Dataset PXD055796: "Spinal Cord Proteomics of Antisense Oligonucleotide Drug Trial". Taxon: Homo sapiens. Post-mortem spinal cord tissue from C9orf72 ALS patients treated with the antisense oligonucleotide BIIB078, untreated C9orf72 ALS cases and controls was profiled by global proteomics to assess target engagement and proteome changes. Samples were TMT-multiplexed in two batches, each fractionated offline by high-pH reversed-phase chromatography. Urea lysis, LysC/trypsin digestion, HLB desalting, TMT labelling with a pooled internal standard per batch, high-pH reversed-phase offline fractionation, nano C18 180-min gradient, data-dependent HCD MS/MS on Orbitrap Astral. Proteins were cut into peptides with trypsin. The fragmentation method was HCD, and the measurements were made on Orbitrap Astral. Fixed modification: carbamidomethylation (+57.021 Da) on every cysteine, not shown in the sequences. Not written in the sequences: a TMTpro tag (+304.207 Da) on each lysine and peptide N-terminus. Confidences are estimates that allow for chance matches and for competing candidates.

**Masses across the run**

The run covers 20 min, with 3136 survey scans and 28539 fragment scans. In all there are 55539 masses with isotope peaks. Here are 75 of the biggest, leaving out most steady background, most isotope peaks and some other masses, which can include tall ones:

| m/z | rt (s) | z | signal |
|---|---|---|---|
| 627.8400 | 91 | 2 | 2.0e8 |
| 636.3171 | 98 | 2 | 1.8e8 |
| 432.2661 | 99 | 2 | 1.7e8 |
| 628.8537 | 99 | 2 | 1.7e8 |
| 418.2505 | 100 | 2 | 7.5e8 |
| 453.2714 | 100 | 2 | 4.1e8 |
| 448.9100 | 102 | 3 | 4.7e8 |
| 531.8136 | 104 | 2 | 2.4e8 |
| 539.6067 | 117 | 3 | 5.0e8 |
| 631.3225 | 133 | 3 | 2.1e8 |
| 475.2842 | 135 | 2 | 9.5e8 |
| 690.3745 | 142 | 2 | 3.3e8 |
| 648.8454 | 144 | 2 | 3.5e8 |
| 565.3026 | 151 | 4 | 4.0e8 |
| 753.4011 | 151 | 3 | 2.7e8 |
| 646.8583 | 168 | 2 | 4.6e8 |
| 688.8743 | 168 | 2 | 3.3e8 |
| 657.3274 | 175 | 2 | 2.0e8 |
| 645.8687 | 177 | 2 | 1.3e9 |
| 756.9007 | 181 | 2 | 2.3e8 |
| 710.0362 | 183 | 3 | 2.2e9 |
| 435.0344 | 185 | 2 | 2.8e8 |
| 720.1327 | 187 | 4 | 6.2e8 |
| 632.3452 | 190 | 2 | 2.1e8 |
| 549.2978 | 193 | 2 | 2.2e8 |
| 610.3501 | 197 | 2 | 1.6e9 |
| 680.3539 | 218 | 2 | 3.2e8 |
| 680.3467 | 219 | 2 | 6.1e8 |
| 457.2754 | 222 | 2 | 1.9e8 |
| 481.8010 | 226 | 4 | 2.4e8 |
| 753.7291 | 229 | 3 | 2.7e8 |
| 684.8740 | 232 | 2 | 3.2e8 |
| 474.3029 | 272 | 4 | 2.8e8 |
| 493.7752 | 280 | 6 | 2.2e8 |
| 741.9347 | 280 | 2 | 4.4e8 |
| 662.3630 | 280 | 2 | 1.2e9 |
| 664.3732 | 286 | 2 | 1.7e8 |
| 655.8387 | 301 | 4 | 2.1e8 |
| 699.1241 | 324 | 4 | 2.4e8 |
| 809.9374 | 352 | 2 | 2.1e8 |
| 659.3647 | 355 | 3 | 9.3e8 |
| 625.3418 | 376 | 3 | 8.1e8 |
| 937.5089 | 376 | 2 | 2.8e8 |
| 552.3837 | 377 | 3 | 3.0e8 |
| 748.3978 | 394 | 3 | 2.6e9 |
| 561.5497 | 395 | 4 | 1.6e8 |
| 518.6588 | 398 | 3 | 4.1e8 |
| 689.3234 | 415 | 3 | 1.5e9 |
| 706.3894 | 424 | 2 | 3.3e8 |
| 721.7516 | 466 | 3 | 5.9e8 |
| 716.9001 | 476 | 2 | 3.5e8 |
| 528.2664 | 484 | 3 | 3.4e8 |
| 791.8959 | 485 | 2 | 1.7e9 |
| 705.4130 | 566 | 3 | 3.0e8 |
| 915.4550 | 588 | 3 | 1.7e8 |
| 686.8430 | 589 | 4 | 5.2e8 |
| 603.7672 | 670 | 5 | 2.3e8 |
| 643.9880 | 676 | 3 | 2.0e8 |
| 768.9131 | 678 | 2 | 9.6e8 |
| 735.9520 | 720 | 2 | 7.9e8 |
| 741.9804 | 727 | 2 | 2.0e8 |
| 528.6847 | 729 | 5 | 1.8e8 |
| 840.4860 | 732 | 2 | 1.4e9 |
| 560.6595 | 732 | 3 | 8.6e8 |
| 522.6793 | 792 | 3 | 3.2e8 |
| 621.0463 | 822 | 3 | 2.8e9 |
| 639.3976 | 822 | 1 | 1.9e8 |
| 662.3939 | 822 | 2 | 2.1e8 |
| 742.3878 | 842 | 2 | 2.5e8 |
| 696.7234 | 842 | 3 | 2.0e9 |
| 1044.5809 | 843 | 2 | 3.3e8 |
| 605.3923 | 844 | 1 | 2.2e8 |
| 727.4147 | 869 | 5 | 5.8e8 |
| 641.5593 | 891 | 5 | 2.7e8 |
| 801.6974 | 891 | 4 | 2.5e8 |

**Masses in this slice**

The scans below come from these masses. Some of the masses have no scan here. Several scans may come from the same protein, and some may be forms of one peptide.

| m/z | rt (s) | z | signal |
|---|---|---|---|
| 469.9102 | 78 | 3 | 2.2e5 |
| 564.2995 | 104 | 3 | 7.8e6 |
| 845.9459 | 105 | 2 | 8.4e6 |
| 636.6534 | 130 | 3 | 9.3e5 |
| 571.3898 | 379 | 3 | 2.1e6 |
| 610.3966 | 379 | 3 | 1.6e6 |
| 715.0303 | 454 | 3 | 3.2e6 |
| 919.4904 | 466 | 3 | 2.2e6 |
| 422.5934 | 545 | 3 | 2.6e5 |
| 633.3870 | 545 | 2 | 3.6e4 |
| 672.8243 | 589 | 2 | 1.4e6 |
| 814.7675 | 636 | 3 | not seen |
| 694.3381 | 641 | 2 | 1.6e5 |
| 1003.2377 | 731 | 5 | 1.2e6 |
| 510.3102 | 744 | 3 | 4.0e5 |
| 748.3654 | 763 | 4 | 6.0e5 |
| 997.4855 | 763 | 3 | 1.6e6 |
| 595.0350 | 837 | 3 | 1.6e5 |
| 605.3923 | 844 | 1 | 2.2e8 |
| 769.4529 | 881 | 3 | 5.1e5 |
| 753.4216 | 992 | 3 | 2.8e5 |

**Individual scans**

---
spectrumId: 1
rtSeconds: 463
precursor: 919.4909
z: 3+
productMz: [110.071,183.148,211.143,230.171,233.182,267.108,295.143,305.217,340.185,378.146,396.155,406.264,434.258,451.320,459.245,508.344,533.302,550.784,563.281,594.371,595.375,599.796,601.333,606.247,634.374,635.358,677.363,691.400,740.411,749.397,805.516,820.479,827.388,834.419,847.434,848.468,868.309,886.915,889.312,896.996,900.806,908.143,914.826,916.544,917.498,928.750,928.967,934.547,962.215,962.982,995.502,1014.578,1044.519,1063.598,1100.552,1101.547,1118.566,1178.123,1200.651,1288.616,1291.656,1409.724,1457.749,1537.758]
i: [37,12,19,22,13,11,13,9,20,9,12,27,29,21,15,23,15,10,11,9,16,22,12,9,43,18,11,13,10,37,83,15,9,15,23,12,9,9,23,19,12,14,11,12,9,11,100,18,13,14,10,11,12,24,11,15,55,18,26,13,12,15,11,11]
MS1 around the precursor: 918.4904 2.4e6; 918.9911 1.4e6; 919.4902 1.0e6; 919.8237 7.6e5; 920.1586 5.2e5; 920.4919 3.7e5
Putative IDs:
#1 TLDGPESNPLEVHEEPLSGK | firm, 99%
Source protein: Raftlin (RFTN1, Q14699)
Fragment ions:
mz,ion
451.320,y1
508.344,y2
595.375,y3
805.516,y5
934.547,y6
1063.598,y7
1200.651,y8
406.264,b1
634.374,b3
691.400,b4
917.498,b6
1118.566,b8
1457.749,b11
847.434,b13 2+
916.544,y6-H2O
1100.552,b8-H2O
1101.547,b8-NH3
340.185,internal-PLE
396.155,internal-HEE
110.071,imm(H)
305.217,intact tag

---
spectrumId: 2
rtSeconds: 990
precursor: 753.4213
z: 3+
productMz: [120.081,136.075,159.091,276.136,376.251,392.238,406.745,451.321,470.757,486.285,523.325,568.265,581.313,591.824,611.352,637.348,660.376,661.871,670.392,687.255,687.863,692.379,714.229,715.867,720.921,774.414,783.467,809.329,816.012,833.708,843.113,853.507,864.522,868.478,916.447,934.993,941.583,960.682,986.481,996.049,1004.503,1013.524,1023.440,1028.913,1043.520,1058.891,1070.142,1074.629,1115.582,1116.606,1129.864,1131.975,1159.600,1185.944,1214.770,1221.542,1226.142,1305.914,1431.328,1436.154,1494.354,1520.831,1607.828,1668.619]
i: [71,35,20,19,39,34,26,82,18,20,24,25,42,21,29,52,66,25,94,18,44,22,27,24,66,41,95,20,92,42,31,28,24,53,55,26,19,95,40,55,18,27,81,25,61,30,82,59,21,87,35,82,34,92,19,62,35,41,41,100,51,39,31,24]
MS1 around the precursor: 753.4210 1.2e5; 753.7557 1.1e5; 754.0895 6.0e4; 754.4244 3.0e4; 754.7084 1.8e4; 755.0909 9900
Putative IDs:
#1 AFFLFDNLLVYCK | firm, 99%
Source protein: Phosphatidylinositol 3,4,5-trisphosphate-dependent Rac exchanger 1 protein (PREX1, Q8TCU6)
Fragment ions:
mz,ion
451.321,y1
611.352,y2
774.414,y3
868.478,y11 2+
376.251,b1
523.325,b2
670.392,b3
783.467,b4
1159.600,b7
120.081,imm(F)
136.075,imm(Y)

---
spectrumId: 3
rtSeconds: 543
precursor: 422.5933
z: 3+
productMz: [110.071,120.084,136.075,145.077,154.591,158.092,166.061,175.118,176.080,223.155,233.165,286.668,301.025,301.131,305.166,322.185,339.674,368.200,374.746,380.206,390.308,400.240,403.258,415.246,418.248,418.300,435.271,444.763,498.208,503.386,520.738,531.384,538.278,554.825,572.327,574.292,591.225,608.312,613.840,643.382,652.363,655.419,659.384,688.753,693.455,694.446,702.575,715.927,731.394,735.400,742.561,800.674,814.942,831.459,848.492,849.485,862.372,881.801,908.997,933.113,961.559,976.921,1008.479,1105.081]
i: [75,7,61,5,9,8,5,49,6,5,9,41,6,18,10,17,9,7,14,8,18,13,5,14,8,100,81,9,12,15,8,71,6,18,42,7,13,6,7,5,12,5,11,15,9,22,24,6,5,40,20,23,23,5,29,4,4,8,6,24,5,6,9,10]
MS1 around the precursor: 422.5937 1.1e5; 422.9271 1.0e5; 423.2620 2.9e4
Putative IDs:
#1 LLYHLFR | firm, 99%
Source protein: E3 ubiquitin-protein ligase listerin (LTN1, O94822)
Fragment ions:
mz,ion
175.118,y1
322.185,y2
435.271,y3
572.327,y4
286.668,y4 2+
735.400,y5
368.200,y5 2+
848.492,y6
418.300,b1
531.384,b2
694.446,b3
158.092,y1-NH3
305.166,y2-NH3
418.248,y3-NH3
831.459,y6-NH3
390.308,a1
503.386,a2
301.131,internal-YH
110.071,imm(H)
120.084,imm(F)
136.075,imm(Y)

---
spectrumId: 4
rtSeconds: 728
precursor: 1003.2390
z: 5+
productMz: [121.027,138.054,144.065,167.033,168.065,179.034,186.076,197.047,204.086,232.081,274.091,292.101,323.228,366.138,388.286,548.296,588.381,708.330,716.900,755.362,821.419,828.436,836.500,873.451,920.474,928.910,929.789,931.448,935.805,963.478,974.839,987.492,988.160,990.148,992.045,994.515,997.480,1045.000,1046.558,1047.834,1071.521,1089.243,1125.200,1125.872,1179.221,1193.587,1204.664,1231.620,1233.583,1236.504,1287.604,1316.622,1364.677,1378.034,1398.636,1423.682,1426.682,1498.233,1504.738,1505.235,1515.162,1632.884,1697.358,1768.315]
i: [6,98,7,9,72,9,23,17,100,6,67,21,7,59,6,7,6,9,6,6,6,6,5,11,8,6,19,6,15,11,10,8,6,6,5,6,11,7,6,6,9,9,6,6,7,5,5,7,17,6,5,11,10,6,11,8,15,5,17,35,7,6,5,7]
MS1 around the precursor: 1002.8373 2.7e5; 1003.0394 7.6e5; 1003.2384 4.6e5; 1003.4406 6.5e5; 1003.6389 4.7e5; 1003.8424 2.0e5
Putative IDs:
#1 DQCIVDDITYNVN[+2204.7724]DTFHK isolated at M+2 | good, 90%
Source protein: Fibronectin (FN1, P02751)
Fragment ions:
mz,ion
588.381,y2
836.500,y4
828.436,y11 2+
1193.587,y17 2+
548.296,b2
708.330,b3
821.419,b4
920.474,b5
1364.677,b9
138.054,HexNAc fragment oxonium
144.065,HexNAc fragment oxonium
168.065,HexNAc-2H2O oxonium
186.076,HexNAc-H2O oxonium
204.086,HexNAc oxonium
274.091,NeuAc-H2O oxonium
292.101,NeuAc oxonium
366.138,HexHexNAc oxonium
935.805,Y0 3+
1125.200,Y3 3+
1179.221,Y4 3+
1504.738,Y1 2+
1768.315,Y4 2+
1505.235,Y1 2+ isotope

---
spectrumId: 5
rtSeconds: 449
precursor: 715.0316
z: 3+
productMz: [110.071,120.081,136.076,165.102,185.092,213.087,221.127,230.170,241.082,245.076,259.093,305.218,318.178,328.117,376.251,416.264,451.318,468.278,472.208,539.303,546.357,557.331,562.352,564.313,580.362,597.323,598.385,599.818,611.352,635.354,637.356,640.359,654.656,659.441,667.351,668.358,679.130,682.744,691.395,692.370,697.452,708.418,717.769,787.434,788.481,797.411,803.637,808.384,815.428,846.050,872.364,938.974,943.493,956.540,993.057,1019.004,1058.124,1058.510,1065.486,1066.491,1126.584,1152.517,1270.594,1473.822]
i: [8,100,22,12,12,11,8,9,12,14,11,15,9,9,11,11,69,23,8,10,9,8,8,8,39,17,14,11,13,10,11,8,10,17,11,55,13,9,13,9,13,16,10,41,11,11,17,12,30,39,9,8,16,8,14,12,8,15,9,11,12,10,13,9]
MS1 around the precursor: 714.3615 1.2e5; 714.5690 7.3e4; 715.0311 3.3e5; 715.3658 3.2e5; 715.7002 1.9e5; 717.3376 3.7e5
Putative IDs:
#1 YEAFQDETFQEK | firm, 99%
Source protein: Hephaestin (HEPH, Q9BQS7)
Fragment ions:
mz,ion
451.318,y1
580.362,y2
708.418,y3
956.540,y5
468.278,b1
597.323,b2
668.358,b3
815.428,b4
943.493,b5
1058.510,b6
562.352,y2-H2O
691.395,y3-NH3
797.411,b4-H2O
1270.594,b8-H2O
640.359,a3
787.434,a4
245.076,internal-DE
120.081,imm(F)
136.076,imm(Y)

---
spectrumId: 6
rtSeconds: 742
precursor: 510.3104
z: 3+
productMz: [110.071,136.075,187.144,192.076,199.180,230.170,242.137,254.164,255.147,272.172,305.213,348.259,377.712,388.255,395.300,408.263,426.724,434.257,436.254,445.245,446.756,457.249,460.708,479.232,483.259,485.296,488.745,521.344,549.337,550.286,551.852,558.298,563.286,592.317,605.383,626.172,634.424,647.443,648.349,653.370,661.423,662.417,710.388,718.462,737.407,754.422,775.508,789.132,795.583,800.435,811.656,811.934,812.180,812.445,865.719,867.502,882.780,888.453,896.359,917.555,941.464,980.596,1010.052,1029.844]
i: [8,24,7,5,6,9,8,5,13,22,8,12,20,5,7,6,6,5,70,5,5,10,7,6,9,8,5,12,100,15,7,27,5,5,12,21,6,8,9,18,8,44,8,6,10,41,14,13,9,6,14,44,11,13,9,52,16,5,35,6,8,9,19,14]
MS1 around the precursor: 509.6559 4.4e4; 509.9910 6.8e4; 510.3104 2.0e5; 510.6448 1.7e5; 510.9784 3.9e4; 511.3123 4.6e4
Putative IDs:
#1 MILLT[-18.0106]LTGQPR | tentative, 60%
#2 MILLTLT[-18.0106]GQPR | speculative, 10%
Positional isomers that this scan does not fully resolve.
Source protein: NADH-ubiquinone oxidoreductase chain 5 (MT-ND5, P03915), if the peptide is right
Fragment ions (top candidate):
mz,ion
272.172,y2
457.249,y4
558.298,y5
754.422,y7
377.712,y7 2+
867.502,y8
434.257,y8 2+
980.596,y9
436.254,b1
549.337,b2
662.417,b3
775.508,b4
255.147,y2-NH3
653.370,y6-H2O
737.407,y7-NH3
408.263,a1
521.344,a2
634.424,a3
305.213,intact tag

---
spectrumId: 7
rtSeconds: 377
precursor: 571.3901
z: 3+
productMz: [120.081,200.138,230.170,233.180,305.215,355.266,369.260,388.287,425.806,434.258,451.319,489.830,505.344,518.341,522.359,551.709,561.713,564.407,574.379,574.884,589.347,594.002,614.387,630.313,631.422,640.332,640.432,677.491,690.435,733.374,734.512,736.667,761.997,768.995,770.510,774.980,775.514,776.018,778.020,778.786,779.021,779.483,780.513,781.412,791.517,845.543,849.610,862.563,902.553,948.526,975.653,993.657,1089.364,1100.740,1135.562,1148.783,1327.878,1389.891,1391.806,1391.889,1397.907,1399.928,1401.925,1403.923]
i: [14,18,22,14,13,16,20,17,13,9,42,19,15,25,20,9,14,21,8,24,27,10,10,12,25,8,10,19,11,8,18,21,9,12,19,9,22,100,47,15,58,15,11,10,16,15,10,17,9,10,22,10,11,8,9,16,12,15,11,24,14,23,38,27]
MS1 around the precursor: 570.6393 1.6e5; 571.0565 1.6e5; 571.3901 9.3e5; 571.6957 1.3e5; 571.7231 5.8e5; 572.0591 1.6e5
Putative IDs:
#1 KLQGLLK | good, 85%
#2 KIQGLLK | speculative, 10%
The sequence fits with Ile and with Leu.
Source protein: NAD(P) transhydrogenase, mitochondrial (NNT, Q13423) (or a close relative)
Fragment ions (top candidate):
mz,ion
451.319,y1
564.407,y2
677.491,y3
734.512,y4
862.563,y5
975.653,y6
369.260,b1 2+
425.806,b2 2+
489.830,b3 2+
518.341,b4 2+
1148.783,b5
574.884,b5 2+
631.422,b6 2+
845.543,y5-NH3
305.215,intact tag

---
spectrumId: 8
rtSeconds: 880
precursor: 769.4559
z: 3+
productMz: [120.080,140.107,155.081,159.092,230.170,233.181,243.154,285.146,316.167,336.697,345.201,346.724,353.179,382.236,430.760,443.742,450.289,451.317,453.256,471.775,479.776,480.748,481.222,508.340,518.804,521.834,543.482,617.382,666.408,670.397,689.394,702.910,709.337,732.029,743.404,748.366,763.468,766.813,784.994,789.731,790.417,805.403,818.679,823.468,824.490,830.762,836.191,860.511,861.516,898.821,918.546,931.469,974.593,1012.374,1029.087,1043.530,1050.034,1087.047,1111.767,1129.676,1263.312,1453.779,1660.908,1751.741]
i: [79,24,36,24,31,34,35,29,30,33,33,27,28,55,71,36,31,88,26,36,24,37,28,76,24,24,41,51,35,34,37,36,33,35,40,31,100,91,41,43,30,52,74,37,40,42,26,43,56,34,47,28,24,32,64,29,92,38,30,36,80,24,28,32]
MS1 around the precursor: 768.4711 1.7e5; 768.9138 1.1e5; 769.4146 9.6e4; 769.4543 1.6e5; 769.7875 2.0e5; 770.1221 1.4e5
Putative IDs: unassigned

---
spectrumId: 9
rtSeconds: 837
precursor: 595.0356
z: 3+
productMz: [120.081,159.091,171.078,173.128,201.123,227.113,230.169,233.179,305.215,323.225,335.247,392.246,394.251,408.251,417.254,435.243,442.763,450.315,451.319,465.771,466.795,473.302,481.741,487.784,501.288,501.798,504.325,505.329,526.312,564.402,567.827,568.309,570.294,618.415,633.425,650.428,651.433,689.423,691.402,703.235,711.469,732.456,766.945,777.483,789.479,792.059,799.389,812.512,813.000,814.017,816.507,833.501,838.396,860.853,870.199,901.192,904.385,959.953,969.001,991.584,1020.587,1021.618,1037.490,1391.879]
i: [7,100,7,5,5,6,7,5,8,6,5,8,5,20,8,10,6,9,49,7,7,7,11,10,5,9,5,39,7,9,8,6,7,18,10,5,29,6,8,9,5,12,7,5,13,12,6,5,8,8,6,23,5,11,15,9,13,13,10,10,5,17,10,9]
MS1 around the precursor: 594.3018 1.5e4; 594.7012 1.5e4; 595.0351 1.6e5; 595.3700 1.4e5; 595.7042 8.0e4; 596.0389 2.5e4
Putative IDs:
#1 SILNTWISLK | firm, 99%
Source protein: Bifunctional phosphoribosylaminoimidazole carboxylase/phosphoribosylaminoimidazole succinocarboxamide synthetase (PAICS, P22234)
Fragment ions:
mz,ion
451.319,y1
564.402,y2
651.433,y3
392.246,b1
505.329,b2
618.415,b3
732.456,b4
833.501,b5
633.425,y3-H2O
466.795,y5-H2O 2+
173.128,internal-IS-CO
201.123,internal-IS
159.091,imm(W)
305.215,intact tag

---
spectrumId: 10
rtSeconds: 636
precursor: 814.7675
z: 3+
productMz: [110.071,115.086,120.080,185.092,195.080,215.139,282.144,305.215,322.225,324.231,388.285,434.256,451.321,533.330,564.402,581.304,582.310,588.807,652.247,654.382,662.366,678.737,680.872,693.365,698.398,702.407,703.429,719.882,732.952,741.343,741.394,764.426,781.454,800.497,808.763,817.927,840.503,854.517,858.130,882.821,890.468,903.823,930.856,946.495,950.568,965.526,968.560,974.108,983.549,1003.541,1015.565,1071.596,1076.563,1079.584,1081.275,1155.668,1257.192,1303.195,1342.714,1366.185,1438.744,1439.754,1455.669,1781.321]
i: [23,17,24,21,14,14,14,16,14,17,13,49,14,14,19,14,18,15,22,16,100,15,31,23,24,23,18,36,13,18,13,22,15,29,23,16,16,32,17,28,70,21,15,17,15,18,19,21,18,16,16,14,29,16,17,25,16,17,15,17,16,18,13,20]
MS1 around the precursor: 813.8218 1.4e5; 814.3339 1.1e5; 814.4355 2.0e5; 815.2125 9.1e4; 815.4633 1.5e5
Putative IDs:
#1 EVEPMLPPSSSEPILVEQR isolated at M+1 | good, 85%
Source protein: Rho guanine nucleotide exchange factor 17 (ARHGEF17, Q96PE2)
Fragment ions:
mz,ion
854.517,y7
983.549,y8
1438.744,y13
719.882,y13 2+
434.256,b1
533.330,b2
662.366,b3
890.468,b5
1003.541,b6
965.526,y8-H2O
946.495,y17-NH3 2+
808.763,precursor-NH3 3+
282.144,internal-PPS
305.215,intact tag
1439.754,y13 isotope

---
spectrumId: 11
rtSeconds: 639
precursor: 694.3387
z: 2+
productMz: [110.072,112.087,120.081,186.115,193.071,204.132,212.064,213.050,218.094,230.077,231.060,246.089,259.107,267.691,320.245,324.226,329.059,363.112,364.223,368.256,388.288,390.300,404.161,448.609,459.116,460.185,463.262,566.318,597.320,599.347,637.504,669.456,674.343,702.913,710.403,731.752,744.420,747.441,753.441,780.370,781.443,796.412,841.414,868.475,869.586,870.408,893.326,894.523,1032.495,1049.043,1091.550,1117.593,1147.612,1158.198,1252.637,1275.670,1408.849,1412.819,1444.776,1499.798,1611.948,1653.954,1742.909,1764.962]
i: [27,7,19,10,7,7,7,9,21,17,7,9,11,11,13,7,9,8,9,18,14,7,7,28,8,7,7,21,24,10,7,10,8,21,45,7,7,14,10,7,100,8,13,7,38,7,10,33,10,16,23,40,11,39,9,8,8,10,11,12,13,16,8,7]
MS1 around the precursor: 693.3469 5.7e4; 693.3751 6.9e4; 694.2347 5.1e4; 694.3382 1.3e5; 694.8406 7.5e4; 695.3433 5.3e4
Putative IDs:
#1 EYLAIMNDD | firm, 98%
Source protein: FGGY carbohydrate kinase domain-containing protein (FGGY, Q96C11)
Fragment ions:
mz,ion
363.112,y3
597.320,b2
710.403,b3
781.443,b4
894.523,b5
231.060,y2-H2O
753.441,a4

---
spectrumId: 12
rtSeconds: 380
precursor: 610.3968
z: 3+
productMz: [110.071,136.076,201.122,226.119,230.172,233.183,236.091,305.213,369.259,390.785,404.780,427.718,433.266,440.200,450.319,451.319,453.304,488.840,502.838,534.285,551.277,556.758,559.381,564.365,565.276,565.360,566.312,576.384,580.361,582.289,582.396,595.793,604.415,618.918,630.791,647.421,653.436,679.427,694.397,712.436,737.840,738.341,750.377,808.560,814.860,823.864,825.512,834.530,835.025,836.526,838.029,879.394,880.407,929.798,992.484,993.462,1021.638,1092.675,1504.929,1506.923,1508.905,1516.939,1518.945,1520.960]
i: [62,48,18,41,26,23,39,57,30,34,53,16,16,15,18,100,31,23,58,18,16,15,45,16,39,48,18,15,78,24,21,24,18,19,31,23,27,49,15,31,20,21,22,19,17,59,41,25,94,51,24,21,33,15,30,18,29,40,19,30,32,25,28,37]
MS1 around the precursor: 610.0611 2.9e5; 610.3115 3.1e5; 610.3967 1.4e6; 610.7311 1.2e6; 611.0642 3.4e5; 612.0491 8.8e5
Putative IDs:
#1 KAPVLFNK | firm, 99%
Source protein: NAD(P) transhydrogenase, mitochondrial (NNT, Q13423)
Fragment ions:
mz,ion
451.319,y1
565.360,y2
712.436,y3
825.512,y4
1021.638,y6
1092.675,y7
369.259,b1 2+
808.560,b2
404.780,b2 2+
453.304,b3 2+
502.838,b4 2+
559.381,b5 2+
305.213,intact tag

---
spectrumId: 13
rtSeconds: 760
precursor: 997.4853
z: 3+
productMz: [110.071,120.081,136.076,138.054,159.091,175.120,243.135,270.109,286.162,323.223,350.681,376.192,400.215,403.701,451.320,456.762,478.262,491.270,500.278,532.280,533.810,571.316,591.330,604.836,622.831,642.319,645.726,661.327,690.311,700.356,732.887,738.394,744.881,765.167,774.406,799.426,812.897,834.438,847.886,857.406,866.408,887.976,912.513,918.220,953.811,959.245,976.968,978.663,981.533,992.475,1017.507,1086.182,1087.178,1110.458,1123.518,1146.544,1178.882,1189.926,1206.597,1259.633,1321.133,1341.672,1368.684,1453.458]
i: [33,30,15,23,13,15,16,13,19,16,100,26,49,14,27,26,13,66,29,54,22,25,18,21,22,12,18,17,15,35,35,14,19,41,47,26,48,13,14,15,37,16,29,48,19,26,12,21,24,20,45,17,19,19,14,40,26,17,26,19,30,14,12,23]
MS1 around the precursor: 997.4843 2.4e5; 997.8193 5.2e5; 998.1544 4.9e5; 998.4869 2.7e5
Putative IDs:
#1 EHEVLSLCSEQDIEGWLEGVNSR | firm, 99%
Source protein: Sorting nexin-18 (SNX18, Q96RF0)
Fragment ions:
mz,ion
175.120,y1
376.192,y3
532.280,y5
661.327,y6
774.406,y7
1017.507,y9
1146.544,y10
1259.633,y11
571.316,b2
286.162,b2 2+
700.356,b3
350.681,b3 2+
799.426,b4
400.215,b4 2+
912.513,b5
456.762,b5 2+
500.278,b6 2+
744.881,b10 2+
866.408,b12 2+
981.533,b6-H2O
491.270,b6-H2O 2+
1341.672,b9-H2O
857.406,b12-H2O 2+
243.135,internal-IE
110.071,imm(H)
159.091,imm(W)

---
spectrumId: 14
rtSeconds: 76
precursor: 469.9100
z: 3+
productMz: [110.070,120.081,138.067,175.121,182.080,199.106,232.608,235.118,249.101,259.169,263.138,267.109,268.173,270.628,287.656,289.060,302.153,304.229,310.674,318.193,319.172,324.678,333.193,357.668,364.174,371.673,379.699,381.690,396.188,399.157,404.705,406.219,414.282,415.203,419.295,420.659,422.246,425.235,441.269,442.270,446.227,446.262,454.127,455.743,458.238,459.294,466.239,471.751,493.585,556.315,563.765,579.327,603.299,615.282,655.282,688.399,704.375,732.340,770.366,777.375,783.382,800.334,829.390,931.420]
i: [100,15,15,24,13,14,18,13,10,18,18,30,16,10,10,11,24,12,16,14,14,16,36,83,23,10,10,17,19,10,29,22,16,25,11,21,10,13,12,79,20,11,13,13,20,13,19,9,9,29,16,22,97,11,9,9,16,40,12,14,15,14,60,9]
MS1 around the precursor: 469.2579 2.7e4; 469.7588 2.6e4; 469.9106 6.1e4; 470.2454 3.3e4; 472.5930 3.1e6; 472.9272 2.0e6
Putative IDs:
#1 HHPEHFSGR | firm, 99%
Source protein: Fibronectin (FN1, P02751)
Fragment ions:
mz,ion
175.121,y1
319.172,y3
466.239,y4
603.299,y5
302.153,y5 2+
732.340,y6
829.390,y7
415.203,y7 2+
442.270,b1
579.327,b2
471.751,b5 2+
357.668,y6-H2O 2+
414.282,a1
235.118,internal-HP
267.109,internal-EH
655.282,internal-PEHFSG
110.070,imm(H)
120.081,imm(F)

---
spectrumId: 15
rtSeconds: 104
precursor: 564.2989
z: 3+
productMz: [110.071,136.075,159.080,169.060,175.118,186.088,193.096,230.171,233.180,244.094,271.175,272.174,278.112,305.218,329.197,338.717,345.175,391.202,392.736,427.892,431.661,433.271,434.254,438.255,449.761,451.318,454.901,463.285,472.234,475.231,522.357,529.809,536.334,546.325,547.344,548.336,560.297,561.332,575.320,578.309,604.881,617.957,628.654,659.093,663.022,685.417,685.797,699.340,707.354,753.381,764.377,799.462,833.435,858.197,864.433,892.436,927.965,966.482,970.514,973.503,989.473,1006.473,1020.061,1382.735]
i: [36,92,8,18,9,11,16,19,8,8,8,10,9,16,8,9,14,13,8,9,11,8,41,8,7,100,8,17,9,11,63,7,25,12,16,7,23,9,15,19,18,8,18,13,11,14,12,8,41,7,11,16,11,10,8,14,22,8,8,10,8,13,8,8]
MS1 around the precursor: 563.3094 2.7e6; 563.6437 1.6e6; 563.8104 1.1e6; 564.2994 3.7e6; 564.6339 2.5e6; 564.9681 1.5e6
Putative IDs:
#1 ESGEGQGGYAK | firm, 99%
Source protein: NAD(P) transhydrogenase, mitochondrial (NNT, Q13423)
Fragment ions:
mz,ion
451.318,y1
522.357,y2
685.417,y3
799.462,y5
434.254,b1
578.309,b3
707.354,b4
764.377,b5
892.436,b6
1006.473,b8
560.297,b3-H2O
864.433,a6
186.088,internal-GQ
244.094,internal-GEG
278.112,internal-GGY
136.075,imm(Y)

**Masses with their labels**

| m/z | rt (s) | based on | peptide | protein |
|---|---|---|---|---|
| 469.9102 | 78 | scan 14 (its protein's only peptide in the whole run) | HHPEHFSGR | FN1 (rests on one peptide) |
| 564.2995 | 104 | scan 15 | ESGEGQGGYAK | NNT |
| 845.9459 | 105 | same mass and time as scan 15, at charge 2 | ESGEGQGGYAK | NNT |
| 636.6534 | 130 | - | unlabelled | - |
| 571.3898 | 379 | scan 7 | KLQGLLK | NNT (or a close relative) |
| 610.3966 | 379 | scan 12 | KAPVLFNK | NNT |
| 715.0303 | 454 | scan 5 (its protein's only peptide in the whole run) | YEAFQDETFQEK | HEPH (rests on one peptide) |
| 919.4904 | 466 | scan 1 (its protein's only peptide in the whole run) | TLDGPESNPLEVHEEPLSGK | RFTN1 (rests on one peptide) |
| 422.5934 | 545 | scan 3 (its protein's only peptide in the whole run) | LLYHLFR | LTN1 (rests on one peptide) |
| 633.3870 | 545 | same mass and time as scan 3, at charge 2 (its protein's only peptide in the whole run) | LLYHLFR | LTN1 (rests on one peptide) |
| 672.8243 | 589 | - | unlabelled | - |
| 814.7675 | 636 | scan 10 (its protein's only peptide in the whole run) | EVEPMLPPSSSEPILVEQR isolated at M+1 | ARHGEF17 (rests on one peptide) |
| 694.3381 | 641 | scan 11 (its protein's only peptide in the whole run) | EYLAIMNDD | FGGY (rests on one peptide) |
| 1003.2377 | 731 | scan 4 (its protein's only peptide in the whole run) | DQCIVDDITYNVN[+2204.7724]DTFHK isolated at M+2 | FN1 (rests on one peptide) |
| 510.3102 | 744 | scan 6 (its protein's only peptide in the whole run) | MILLT[-18.0106]LTGQPR (uncertain) | MT-ND5, if the peptide is right (rests on one peptide) |
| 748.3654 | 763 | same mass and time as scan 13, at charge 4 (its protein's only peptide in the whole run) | EHEVLSLCSEQDIEGWLEGVNSR | SNX18 (rests on one peptide) |
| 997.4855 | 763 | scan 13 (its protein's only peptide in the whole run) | EHEVLSLCSEQDIEGWLEGVNSR | SNX18 (rests on one peptide) |
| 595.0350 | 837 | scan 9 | SILNTWISLK | PAICS |
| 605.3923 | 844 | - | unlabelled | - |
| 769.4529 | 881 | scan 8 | unlabelled | - |
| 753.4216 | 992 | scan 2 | AFFLFDNLLVYCK | PREX1 |

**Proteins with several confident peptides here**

- Scans 4 and 14: 2 peptides of Fibronectin (FN1, P02751). These scans cover residues 516-533 and 1483-1491 of its 2477 residues.
- Scans 7, 12 and 15: 3 peptides of NAD(P) transhydrogenase, mitochondrial (NNT, Q13423). These scans cover residues 280-290, 324-331 and 762-768 of its 1086 residues. 1 of the peptides could also come from a close relative.